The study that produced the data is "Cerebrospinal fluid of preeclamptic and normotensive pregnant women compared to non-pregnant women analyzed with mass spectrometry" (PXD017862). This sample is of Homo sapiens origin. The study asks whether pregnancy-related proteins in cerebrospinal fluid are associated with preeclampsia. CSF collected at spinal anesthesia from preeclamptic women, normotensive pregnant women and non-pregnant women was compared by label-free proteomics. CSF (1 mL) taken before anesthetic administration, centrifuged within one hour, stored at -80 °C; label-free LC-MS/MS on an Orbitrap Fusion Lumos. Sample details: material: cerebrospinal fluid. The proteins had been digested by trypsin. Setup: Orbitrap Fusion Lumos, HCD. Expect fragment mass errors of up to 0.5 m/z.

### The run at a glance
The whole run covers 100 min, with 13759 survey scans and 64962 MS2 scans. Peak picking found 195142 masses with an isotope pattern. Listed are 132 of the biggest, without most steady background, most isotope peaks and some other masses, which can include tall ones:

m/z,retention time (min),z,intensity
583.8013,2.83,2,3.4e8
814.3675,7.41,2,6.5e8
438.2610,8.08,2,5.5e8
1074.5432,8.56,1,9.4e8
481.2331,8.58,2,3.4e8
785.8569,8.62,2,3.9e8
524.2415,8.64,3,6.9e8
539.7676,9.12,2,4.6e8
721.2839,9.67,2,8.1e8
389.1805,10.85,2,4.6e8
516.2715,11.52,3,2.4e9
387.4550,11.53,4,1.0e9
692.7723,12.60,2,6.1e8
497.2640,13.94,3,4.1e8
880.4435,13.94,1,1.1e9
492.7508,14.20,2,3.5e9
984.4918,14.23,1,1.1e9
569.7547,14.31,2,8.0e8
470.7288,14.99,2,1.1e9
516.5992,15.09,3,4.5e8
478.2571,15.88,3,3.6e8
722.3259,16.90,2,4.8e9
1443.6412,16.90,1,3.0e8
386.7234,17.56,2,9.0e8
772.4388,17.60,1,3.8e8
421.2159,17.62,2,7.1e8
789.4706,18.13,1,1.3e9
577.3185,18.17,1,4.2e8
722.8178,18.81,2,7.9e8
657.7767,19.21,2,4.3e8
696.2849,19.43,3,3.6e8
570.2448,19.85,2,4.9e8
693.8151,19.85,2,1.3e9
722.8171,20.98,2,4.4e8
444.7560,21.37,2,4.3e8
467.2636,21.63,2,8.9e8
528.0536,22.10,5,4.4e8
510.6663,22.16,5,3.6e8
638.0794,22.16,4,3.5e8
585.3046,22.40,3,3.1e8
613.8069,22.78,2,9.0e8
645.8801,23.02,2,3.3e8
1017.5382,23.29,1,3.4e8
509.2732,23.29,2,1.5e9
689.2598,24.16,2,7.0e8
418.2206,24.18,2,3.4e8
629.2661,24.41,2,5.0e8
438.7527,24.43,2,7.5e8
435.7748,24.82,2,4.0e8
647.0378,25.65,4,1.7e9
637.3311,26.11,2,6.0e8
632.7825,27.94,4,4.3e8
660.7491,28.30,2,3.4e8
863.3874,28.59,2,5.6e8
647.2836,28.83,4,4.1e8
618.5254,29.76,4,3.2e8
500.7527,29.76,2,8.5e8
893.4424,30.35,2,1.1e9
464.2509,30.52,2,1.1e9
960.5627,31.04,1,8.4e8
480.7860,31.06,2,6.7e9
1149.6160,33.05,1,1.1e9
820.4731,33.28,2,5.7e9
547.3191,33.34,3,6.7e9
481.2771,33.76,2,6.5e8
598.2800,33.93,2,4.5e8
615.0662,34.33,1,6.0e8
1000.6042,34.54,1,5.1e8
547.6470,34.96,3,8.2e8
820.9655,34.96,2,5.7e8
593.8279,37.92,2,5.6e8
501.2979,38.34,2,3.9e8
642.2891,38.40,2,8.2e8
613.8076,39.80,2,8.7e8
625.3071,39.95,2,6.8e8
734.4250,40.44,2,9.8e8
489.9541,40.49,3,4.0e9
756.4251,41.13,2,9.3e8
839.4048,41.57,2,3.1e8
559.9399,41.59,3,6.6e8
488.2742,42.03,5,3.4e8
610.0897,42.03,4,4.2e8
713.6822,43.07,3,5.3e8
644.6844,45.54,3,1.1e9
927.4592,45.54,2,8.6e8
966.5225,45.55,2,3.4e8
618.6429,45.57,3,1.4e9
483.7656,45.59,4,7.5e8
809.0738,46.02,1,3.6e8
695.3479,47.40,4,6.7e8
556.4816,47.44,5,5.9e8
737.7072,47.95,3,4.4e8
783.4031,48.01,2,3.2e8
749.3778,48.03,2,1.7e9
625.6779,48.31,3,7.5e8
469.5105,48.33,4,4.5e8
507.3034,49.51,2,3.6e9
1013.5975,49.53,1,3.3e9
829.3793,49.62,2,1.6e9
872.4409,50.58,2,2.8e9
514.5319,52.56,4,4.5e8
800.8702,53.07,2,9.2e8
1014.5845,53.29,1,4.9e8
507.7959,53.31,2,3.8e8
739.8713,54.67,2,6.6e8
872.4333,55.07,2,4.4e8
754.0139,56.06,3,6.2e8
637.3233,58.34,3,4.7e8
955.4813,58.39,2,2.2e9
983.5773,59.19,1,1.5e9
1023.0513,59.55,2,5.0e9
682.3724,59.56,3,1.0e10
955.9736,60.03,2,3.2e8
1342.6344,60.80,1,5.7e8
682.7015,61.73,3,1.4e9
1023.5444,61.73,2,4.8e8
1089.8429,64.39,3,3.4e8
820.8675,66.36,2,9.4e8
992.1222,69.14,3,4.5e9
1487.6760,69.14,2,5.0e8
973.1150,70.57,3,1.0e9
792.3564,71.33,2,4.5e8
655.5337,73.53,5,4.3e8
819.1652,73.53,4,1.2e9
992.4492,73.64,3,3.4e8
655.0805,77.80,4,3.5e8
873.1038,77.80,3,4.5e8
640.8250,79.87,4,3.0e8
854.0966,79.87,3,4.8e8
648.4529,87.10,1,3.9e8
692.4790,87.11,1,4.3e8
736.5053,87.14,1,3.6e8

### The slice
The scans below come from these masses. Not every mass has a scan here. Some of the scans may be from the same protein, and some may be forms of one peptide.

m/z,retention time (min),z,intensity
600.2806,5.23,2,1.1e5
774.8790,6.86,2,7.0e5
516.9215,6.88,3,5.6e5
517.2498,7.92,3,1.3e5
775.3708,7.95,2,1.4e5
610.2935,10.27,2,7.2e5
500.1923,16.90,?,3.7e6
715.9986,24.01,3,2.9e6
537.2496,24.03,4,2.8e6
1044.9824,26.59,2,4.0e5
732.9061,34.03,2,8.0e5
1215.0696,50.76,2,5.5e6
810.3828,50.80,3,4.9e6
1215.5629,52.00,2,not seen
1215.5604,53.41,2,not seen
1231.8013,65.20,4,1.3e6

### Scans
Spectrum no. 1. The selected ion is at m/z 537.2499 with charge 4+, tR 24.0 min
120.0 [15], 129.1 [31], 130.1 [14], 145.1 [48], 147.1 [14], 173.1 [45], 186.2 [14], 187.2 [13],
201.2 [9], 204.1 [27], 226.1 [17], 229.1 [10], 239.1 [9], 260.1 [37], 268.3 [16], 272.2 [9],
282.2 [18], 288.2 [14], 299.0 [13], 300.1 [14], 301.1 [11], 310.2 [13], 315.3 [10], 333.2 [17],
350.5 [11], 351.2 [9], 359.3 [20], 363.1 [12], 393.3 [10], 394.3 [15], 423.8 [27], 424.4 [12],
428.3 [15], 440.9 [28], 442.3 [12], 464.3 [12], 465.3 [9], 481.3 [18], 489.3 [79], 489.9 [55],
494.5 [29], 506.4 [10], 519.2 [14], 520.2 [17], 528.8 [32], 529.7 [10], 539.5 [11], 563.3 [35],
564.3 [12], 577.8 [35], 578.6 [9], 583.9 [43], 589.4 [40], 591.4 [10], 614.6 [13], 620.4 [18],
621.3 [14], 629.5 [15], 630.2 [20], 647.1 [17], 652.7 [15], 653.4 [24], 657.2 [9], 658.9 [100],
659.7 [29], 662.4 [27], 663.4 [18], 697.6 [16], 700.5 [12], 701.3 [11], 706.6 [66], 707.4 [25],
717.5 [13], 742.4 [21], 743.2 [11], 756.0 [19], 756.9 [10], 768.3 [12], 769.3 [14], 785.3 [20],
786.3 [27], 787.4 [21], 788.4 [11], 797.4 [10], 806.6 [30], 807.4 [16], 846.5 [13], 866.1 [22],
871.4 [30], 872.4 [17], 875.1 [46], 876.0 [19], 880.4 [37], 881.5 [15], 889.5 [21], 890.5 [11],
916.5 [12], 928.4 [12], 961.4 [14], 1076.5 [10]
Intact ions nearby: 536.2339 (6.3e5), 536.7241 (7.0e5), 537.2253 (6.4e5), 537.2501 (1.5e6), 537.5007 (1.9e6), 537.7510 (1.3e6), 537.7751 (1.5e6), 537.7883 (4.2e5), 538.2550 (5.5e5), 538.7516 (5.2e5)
Possible sequences: {"ATPQHTVSFTC[Carbamidomethyl]ESHGFSPR": "99%"}
Protein: Tyrosine-protein phosphatase non-receptor type substrate 1 (SIRPA, P78324) (or a close relative)
Matched peaks:
- 272.2: y2
- 359.3: y3
- 506.4: y4
- 563.3: y5
- 700.5: y6
- 916.5: y8
- 1076.5: y9
- 589.4: y10++
- 706.6: y12++
- 756.0: y13++
- 806.6: y14++
- 875.1: y15++
- 583.9: y15+++
- 658.9: y17+++
- 173.1: b2
- 268.3: b5++
- 528.8: b14+++
- 145.1: a2
- 120.0: immonium F
- 564.3: y5 isotope

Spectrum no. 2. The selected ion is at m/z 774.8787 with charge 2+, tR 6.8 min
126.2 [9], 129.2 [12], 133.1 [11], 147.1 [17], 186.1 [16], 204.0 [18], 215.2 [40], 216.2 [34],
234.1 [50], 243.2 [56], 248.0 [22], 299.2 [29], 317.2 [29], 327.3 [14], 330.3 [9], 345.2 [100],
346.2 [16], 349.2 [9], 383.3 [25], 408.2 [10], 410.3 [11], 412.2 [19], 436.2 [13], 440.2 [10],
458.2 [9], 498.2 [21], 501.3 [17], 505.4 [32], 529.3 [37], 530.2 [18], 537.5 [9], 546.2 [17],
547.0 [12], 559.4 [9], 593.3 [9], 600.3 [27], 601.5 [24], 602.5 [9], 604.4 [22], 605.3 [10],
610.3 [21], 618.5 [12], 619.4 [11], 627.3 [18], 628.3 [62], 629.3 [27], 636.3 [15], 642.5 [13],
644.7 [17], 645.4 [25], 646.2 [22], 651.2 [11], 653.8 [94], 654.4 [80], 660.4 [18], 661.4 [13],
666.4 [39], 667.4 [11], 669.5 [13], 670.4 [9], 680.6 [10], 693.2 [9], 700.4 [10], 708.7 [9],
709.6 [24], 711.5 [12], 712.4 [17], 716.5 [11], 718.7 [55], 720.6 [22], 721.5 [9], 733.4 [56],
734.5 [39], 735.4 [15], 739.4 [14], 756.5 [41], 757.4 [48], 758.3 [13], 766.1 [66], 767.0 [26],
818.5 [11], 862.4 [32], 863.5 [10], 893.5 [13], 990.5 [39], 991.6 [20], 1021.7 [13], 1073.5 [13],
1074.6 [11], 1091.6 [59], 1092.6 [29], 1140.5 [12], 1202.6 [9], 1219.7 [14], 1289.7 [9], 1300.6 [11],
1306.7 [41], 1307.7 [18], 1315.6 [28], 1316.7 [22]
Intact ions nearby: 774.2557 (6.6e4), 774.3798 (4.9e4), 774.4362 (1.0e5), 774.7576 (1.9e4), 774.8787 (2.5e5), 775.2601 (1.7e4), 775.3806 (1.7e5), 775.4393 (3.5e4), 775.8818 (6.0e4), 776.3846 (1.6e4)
Possible sequences: {"IESQTQEEVRDSK": "99%"}
Protein: Secretogranin-2 (SCG2, P13521)
Matched peaks:
- 147.1: y1
- 234.1: y2
- 349.2: y3
- 505.4: y4
- 604.4: y5
- 733.4: y6
- 862.4: y7
- 990.5: y8
- 1091.6: y9
- 1219.7: y10
- 610.3: y10++
- 1306.7: y11
- 653.8: y11++
- 718.7: y12++
- 243.2: b2
- 330.3: b3
- 458.2: b4
- 559.4: b5
- 1315.6: b11
- 129.2: y1-H2O
- 1073.5: y9-H2O
- 1202.6: y10-NH3
- 440.2: b4-H2O
- 215.2: a2
- 766.1: precursor-H2O++
- 605.3: y5 isotope
- 863.5: y7 isotope
- 991.6: y8 isotope
- 1092.6: y9 isotope
- 1307.7: y11 isotope
- 1316.7: b11 isotope

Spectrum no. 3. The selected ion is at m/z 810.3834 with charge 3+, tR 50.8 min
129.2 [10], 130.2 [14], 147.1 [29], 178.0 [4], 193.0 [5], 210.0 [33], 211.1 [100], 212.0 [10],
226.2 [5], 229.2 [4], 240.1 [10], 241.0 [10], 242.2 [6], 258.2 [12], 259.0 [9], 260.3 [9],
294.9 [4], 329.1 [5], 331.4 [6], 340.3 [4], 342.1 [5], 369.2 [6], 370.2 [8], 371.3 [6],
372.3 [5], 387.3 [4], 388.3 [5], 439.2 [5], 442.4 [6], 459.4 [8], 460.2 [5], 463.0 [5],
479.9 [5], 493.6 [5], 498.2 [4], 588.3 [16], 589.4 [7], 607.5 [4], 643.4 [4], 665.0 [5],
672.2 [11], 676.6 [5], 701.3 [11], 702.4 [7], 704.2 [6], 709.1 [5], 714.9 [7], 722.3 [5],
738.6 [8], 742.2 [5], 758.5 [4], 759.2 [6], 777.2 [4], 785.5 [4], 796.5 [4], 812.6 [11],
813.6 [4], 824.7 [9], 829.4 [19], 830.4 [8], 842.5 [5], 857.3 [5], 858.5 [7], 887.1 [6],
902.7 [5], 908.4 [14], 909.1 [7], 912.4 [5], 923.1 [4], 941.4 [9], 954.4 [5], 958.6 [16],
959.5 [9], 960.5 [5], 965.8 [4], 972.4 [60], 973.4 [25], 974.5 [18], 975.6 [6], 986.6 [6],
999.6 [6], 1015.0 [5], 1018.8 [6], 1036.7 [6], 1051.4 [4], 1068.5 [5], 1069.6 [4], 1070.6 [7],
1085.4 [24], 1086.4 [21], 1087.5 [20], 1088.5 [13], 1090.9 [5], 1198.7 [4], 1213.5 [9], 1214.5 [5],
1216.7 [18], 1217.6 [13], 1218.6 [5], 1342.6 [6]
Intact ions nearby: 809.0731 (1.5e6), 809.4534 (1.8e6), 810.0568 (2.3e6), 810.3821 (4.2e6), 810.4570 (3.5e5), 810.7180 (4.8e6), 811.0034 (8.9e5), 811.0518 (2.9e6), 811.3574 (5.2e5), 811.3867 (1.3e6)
Possible sequences: {"VPGQGSSEDDLQEEEQIEQAIK": "99%"}
Protein: Secretogranin-2 (SCG2, P13521)
Matched peaks:
- 147.1: y1
- 459.4: y4
- 588.3: y5
- 701.3: y6
- 829.4: y7
- 958.6: y8
- 1087.5: y9
- 1216.7: y10
- 439.2: b5
- 857.3: b9
- 972.4: b10
- 1213.5: b12
- 1342.6: b13
- 130.2: y1-NH3
- 941.4: y8-NH3
- 211.1: b5-H2O++
- 954.4: b10-H2O
- 226.2: a3
- 1085.4: b11 or b20++
- 589.4: y5 isotope
- 830.4: y7 isotope
- 959.5: y8 isotope
- 973.4: b10 isotope
- 1214.5: b12 isotope
- 1217.6: y10 isotope

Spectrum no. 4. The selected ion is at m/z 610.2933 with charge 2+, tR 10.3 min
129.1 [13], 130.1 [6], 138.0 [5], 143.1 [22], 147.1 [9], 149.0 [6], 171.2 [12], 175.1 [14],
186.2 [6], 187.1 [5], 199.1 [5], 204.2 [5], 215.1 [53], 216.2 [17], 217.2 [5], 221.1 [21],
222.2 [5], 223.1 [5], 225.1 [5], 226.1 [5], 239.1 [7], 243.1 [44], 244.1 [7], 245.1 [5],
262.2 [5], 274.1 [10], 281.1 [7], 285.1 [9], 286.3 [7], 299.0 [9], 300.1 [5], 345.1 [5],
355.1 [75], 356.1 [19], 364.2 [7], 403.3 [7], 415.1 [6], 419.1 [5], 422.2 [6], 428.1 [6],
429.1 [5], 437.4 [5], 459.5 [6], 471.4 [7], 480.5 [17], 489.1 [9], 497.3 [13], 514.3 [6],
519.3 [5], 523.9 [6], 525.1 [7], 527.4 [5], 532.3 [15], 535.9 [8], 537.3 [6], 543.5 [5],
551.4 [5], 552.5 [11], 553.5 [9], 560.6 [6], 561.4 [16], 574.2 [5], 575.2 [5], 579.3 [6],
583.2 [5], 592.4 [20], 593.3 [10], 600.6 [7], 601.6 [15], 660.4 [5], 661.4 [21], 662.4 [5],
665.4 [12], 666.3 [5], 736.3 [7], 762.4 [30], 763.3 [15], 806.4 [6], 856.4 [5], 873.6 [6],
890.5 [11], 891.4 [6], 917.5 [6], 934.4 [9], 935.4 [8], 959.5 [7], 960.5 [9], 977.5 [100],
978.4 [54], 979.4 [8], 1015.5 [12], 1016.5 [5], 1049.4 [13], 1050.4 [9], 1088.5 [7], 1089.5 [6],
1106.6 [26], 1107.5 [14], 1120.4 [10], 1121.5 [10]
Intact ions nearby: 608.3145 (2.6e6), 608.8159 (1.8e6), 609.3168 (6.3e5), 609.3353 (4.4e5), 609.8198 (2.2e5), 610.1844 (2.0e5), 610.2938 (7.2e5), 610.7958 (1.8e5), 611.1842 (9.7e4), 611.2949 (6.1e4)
Compared with scan 2, the neutral mass is about 329.17 Da lighter. The peaks in common include that scan's b2. Shifted by that mass: scan 2's y8 to 661.4 (y5 here), y9 to 762.4 (y6 here), y10 to 890.5 (y7 here), y11 to 977.5 (y8 here).
Possible sequences: {"IESQTQ[Deamidated]EEVR": "98%"}
Protein: Secretogranin-2 (SCG2, P13521)
Matched peaks:
- 175.1: y1
- 274.1: y2
- 403.3: y3
- 532.3: y4
- 661.4: y5
- 762.4: y6
- 890.5: y7
- 977.5: y8
- 1106.6: y9
- 243.1: b2
- 514.3: y4-H2O
- 959.5: y8-H2O
- 1088.5: y9-H2O
- 225.1: b2-H2O
- 215.1: a2
- 660.4: a6
- 601.6: precursor-H2O++
- 662.4: y5 isotope
- 763.3: y6 isotope
- 891.4: y7 isotope
- 978.4: y8 isotope
- 1107.5: y9 isotope

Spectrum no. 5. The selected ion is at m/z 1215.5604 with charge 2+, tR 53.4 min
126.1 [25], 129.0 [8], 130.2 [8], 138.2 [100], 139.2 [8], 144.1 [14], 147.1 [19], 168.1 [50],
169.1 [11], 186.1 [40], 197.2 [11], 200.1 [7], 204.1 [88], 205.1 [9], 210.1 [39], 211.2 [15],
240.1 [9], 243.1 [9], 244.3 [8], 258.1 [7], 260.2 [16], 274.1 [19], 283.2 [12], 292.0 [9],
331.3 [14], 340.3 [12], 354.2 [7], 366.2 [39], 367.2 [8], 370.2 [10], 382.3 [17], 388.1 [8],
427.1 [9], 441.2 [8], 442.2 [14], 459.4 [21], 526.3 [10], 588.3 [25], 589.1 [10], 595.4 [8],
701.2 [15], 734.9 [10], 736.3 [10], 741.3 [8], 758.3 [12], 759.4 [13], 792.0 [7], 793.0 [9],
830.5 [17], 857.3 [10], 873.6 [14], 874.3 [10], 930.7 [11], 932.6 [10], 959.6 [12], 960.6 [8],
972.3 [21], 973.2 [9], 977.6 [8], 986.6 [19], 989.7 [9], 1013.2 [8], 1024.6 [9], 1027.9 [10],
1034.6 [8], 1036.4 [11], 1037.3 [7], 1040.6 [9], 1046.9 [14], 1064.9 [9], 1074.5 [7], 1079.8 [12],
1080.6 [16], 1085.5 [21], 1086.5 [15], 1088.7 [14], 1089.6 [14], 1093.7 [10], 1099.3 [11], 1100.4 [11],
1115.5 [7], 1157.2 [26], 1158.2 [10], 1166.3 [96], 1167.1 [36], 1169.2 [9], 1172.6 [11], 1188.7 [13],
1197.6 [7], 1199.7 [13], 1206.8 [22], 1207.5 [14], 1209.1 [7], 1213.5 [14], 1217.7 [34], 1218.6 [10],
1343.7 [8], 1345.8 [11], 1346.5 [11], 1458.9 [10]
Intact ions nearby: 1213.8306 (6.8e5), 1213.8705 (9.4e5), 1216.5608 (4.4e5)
Against scan 3, this peptide measures about 0.98 Da heavier. Recurring here: scan 3's b9, b10, b12, y1, y4, y5 and y6.
Possible sequences: {"VPGQGSSEDDLQEEEQ[Deamidated]IEQAIK": "99%"}
Protein: Secretogranin-2 (SCG2, P13521)
Matched peaks:
- 147.1: y1
- 260.2: y2
- 331.3: y3
- 459.4: y4
- 588.3: y5
- 701.2: y6
- 830.5: y7
- 959.6: y8
- 1217.7: y10
- 1345.8: y11
- 1458.9: y12
- 1166.3: y21++
- 197.2: b2
- 382.3: b4
- 526.3: b6
- 857.3: b9
- 972.3: b10
- 1085.5: b11
- 1213.5: b12
- 129.0: y1-H2O
- 243.1: y2-NH3
- 441.2: y4-H2O
- 442.2: y4-NH3
- 595.4: b7-H2O
- 354.2: a4
- 1206.8: precursor-H2O++
- 589.1: y5 isotope
- 960.6: y8 isotope
- 973.2: b10 isotope
- 1086.5: b11 isotope
- 1218.6: y10 isotope

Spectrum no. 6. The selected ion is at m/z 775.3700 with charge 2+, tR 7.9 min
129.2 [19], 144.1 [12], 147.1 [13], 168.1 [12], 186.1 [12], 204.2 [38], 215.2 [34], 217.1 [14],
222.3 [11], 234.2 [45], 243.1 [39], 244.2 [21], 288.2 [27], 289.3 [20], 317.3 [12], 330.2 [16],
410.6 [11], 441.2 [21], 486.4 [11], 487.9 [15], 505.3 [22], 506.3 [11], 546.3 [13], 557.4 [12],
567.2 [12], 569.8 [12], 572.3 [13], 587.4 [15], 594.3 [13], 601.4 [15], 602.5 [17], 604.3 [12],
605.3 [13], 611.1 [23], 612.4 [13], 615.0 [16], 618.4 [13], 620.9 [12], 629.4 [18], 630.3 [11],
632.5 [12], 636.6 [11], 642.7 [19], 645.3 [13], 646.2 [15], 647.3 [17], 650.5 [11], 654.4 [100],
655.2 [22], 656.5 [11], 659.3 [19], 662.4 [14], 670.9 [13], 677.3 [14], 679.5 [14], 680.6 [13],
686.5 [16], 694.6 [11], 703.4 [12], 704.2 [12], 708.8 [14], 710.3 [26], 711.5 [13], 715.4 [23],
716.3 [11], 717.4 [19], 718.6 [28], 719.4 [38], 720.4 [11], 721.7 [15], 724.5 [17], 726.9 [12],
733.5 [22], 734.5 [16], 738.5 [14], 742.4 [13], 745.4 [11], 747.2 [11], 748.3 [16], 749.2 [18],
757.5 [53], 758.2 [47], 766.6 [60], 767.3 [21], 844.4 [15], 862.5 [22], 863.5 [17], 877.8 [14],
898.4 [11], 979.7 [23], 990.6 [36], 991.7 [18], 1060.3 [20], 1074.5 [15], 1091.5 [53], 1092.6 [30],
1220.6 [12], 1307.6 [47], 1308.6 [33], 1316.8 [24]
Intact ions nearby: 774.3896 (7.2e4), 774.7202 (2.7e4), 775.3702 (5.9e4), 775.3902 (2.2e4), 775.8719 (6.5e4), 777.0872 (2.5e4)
Relative to scan 2, the neutral mass is about 0.98 Da heavier. Shared peaks include that scan's y1, y2, y4, y5, y6, y7, y8 and y9.
Possible sequences: {"IESQ[Deamidated]TQEEVRDSK": "98%"}
Protein: Secretogranin-2 (SCG2, P13521)
Matched peaks:
- 147.1: y1
- 234.2: y2
- 505.3: y4
- 604.3: y5
- 733.5: y6
- 862.5: y7
- 990.6: y8
- 1091.5: y9
- 546.3: y9++
- 1220.6: y10
- 1307.6: y11
- 654.4: y11++
- 243.1: b2
- 330.2: b3
- 129.2: y1-H2O
- 587.4: y5-NH3
- 715.4: y6-H2O
- 844.4: y7-H2O
- 441.2: b4-H2O
- 215.2: a2
- 766.6: precursor-H2O++
- 716.3: y6-H2O isotope
- 991.7: y8 isotope
- 1092.6: y9 isotope
- 1308.6: y11 isotope

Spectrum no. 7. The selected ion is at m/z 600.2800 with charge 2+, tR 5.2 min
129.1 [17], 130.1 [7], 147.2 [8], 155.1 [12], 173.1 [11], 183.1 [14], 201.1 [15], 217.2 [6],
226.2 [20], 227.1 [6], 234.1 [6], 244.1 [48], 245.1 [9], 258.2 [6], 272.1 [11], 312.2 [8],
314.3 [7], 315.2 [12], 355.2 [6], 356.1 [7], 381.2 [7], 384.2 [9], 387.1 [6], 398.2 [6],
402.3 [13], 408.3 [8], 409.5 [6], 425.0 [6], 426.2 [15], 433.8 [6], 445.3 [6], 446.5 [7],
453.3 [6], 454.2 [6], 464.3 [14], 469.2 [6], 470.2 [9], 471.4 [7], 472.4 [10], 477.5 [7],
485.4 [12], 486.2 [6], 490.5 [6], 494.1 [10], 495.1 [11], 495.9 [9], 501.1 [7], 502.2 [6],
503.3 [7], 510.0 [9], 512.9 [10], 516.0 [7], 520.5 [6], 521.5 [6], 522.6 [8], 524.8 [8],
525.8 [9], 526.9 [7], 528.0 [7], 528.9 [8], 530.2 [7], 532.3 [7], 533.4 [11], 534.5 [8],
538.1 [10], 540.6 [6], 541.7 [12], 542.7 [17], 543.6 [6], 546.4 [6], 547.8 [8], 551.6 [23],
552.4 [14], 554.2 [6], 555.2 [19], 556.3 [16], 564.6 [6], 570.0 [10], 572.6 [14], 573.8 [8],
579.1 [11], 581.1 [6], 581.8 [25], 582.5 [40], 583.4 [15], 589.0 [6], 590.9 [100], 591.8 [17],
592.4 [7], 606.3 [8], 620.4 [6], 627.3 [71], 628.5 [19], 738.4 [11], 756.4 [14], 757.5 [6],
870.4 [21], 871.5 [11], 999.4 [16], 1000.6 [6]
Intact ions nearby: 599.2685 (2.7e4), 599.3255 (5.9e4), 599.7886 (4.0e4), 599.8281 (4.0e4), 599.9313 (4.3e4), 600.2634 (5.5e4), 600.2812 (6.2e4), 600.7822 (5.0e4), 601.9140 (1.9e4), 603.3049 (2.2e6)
Possible sequences: {"Q[Deamidated]AENEPQSAPK": "99%"}
Protein: Secretogranin-2 (SCG2, P13521)
Matched peaks:
- 147.2: y1
- 244.1: y2
- 315.2: y3
- 402.3: y4
- 530.2: y5
- 627.3: y6
- 756.4: y7
- 870.4: y8
- 999.4: y9
- 201.1: b2
- 129.1: y1-H2O
- 226.2: y2-H2O
- 384.2: y4-H2O
- 183.1: b2-H2O
- 312.2: b3-H2O
- 426.2: b4-H2O
- 555.2: b5-H2O
- 173.1: a2
- 590.9: precursor-H2O++
- 628.5: y6 isotope
- 757.5: y7 isotope
- 871.5: y8 isotope
- 1000.6: y9 isotope

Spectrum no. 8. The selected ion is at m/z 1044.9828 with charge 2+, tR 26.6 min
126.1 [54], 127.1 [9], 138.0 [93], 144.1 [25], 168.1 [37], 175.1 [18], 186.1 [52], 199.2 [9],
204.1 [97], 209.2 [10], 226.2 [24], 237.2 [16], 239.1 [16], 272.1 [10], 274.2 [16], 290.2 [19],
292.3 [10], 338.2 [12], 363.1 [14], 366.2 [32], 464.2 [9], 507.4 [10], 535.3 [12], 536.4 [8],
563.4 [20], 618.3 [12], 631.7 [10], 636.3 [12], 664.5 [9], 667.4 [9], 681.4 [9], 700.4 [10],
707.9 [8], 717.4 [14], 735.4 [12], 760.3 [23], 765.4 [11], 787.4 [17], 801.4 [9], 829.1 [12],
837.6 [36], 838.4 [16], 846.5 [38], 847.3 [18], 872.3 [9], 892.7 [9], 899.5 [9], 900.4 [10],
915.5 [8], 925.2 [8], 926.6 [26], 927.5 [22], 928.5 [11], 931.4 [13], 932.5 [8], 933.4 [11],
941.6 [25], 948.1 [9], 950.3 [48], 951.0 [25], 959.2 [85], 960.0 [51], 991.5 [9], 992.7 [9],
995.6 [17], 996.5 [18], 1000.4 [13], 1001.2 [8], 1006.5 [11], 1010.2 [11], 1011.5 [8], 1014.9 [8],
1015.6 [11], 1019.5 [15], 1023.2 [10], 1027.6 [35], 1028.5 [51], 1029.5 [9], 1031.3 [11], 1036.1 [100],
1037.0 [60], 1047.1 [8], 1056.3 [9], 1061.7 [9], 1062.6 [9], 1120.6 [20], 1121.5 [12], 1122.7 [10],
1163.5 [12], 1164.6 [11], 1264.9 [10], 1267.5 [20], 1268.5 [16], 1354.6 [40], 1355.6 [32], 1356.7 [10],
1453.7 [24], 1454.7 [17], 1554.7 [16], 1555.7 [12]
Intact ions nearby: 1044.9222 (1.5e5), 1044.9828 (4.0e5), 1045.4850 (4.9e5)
Against scan 1, this peptide measures about 57.02 Da lighter. The peaks in common include scan 1's y2, y5 and y6. Moved by the same mass, divided by the ion's charge: scan 1's y9 to 1019.5, y15++ to 846.5.
Possible sequences: {"ATPQHTVSFTCESHGFSPR": "99%"}
Protein: Tyrosine-protein phosphatase non-receptor type substrate 1 (SIRPA, P78324) (or a close relative)
Matched peaks:
- 175.1: y1
- 272.1: y2
- 563.4: y5
- 700.4: y6
- 787.4: y7
- 1019.5: y9
- 1120.6: y10
- 1267.5: y11
- 1354.6: y12
- 1453.7: y13
- 1554.7: y14
- 846.5: y15++
- 959.2: y17++
- 535.3: b5
- 636.3: b6
- 735.4: b7
- 618.3: b6-H2O
- 717.4: b7-H2O
- 507.4: a5
- 1036.1: precursor-H2O++
- 1121.5: y10 isotope
- 1268.5: y11 isotope
- 1355.6: y12 isotope
- 1454.7: y13 isotope
- 1555.7: y14 isotope

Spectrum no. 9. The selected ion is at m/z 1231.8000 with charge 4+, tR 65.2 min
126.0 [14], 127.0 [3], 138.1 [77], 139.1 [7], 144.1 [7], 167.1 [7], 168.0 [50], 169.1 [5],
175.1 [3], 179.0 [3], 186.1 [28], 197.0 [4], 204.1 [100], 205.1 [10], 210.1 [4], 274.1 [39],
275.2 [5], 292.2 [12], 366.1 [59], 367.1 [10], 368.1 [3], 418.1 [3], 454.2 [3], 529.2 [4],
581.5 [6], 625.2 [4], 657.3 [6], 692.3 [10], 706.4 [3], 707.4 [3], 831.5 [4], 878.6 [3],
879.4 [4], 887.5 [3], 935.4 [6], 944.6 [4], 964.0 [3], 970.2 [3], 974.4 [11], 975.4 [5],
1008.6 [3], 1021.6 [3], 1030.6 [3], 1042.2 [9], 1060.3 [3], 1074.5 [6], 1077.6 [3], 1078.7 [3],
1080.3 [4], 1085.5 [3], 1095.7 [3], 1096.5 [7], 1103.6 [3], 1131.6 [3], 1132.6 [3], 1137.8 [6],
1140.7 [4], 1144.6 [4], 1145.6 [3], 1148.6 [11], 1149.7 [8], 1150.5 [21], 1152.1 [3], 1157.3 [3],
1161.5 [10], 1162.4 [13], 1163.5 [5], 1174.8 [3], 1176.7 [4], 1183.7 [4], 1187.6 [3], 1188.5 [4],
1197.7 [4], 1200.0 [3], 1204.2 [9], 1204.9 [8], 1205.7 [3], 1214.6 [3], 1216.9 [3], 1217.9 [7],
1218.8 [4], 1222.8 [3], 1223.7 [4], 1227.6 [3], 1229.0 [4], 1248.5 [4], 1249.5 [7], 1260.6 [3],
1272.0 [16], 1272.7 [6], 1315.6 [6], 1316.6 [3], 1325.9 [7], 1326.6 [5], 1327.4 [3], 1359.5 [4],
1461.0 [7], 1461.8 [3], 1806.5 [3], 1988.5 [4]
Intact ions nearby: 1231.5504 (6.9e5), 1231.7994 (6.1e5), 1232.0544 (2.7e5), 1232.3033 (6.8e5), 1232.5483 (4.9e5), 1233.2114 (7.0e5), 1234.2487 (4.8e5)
Possible sequences: unidentified

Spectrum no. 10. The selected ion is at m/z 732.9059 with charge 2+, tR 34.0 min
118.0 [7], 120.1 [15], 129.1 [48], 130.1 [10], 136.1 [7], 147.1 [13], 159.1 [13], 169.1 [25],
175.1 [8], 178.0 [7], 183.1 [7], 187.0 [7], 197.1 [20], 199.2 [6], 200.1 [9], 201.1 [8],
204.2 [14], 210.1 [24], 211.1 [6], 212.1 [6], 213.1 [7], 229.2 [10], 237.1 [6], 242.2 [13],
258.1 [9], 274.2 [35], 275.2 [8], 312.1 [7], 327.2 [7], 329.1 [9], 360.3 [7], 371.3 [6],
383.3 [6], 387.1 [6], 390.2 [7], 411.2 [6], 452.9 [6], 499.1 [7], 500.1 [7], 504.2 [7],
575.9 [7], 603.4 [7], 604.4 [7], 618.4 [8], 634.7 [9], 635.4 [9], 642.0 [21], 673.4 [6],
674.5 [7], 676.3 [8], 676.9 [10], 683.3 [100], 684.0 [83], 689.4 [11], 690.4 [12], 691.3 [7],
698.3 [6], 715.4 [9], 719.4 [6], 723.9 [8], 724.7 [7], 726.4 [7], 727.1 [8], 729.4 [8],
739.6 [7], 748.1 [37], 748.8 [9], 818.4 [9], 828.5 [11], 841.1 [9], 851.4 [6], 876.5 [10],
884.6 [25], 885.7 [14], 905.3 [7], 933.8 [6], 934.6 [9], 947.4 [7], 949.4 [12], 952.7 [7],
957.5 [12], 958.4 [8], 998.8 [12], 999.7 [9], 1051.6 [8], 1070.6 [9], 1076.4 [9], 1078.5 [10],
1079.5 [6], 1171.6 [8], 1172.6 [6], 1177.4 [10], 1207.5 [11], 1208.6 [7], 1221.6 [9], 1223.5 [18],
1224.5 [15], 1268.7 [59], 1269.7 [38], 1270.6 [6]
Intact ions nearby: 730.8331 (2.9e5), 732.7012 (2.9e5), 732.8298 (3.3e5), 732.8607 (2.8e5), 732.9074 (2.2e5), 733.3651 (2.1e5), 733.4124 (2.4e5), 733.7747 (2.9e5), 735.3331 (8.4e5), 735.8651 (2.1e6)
Possible sequences: {"VPPTLEVTQ[Deamidated]QPVR": "65%", "VPPTLEVTQQ[Deamidated]PVR": "35%"}
These differ only in where the modification sits.
Protein: Tyrosine-protein phosphatase non-receptor type substrate 1 (SIRPA, P78324) (or a close relative)
Matched peaks, taking the likeliest candidate:
- 175.1: y1
- 274.2: y2
- 371.3: y3
- 729.4: y6
- 828.5: y7
- 957.5: y8
- 1070.6: y9
- 1171.6: y10
- 1268.7: y11
- 683.3: y12++
- 197.1: b2
- 949.4: b9-NH3
- 169.1: a2
- 723.9: precursor-H2O++
- 958.4: y8 isotope
- 1172.6: y10 isotope
- 1269.7: y11 isotope

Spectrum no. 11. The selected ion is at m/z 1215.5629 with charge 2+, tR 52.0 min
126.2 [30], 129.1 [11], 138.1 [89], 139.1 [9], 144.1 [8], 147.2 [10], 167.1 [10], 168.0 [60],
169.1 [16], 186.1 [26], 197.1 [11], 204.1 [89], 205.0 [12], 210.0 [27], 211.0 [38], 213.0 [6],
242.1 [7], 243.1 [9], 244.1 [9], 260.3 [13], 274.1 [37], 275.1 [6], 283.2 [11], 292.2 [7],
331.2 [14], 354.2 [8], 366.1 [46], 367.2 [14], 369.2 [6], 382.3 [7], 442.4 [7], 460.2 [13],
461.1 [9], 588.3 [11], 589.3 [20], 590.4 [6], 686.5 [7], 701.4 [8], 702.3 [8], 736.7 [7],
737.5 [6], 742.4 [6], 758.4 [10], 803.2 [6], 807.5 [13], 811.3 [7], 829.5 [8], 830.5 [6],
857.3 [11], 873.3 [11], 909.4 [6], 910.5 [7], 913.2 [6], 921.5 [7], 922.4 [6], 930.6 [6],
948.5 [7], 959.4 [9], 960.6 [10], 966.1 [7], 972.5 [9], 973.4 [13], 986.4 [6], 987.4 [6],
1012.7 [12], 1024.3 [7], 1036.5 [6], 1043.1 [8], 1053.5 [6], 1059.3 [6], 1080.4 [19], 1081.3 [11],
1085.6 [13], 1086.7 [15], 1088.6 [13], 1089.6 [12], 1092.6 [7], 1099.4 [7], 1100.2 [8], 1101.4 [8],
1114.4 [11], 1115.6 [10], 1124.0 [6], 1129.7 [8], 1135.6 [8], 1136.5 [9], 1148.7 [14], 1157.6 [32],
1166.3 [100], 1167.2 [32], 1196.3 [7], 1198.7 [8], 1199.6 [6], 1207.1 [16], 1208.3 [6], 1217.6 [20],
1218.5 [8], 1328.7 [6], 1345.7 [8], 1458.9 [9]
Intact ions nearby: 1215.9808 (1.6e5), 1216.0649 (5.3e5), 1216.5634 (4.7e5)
Same precursor as scan 5. A modification may sit on another residue here, which would move the fragments between the two sites. Recurring here: scan 5's y1, y2, y3, y8, y10, y11, y12 and y21++.
Possible sequences: {"VPGQGSSEDDLQEEEQIEQ[Deamidated]AIK": "98%"}
Protein: Secretogranin-2 (SCG2, P13521)
Matched peaks:
- 147.2: y1
- 260.3: y2
- 331.2: y3
- 460.2: y4
- 589.3: y5
- 702.3: y6
- 959.4: y8
- 1088.6: y9
- 1217.6: y10
- 1345.7: y11
- 1458.9: y12
- 909.4: y15++
- 1166.3: y21++
- 197.1: b2
- 382.3: b4
- 742.4: b8
- 857.3: b9
- 972.5: b10
- 1085.6: b11
- 129.1: y1-H2O
- 242.1: y2-H2O
- 243.1: y2-NH3
- 442.4: y4-H2O
- 1328.7: y11-NH3
- 354.2: a4
- 829.5: a9
- 590.4: y5 isotope
- 1218.5: y10 isotope

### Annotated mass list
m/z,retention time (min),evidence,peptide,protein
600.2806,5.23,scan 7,Q[Deamidated]AENEPQSAPK,SCG2
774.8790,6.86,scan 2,IESQTQEEVRDSK,SCG2
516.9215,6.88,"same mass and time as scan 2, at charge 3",IESQTQEEVRDSK,SCG2
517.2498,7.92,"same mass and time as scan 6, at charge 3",IESQ[Deamidated]TQEEVRDSK,SCG2
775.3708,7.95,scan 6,IESQ[Deamidated]TQEEVRDSK,SCG2
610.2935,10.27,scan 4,IESQTQ[Deamidated]EEVR,SCG2
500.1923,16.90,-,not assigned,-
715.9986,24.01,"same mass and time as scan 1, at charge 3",ATPQHTVSFTC[Carbamidomethyl]ESHGFSPR,SIRPA (or a close relative)
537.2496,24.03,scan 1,ATPQHTVSFTC[Carbamidomethyl]ESHGFSPR,SIRPA (or a close relative)
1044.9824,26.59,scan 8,ATPQHTVSFTCESHGFSPR,SIRPA (or a close relative)
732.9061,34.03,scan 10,VPPTLEVTQ[Deamidated]QPVR (site uncertain),SIRPA (or a close relative)
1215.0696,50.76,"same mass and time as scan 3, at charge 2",VPGQGSSEDDLQEEEQIEQAIK,SCG2
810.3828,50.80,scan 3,VPGQGSSEDDLQEEEQIEQAIK,SCG2
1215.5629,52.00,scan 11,VPGQGSSEDDLQEEEQIEQ[Deamidated]AIK,SCG2
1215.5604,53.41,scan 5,VPGQGSSEDDLQEEEQ[Deamidated]IEQAIK,SCG2
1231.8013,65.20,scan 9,not assigned,-

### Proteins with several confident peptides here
- Scans 1, 8 and 10: 2 peptides of Tyrosine-protein phosphatase non-receptor type substrate 1 (SIRPA, P78324). These scans cover residues 160-178 and 252-264 of its 504 residues. Each could also come from a close relative.
- Scans 2, 3, 4, 5, 6, 7 and 11: 4 peptides of Secretogranin-2 (SCG2, P13521). These scans cover residues 120-130, 257-269 and 527-548 of its 617 residues.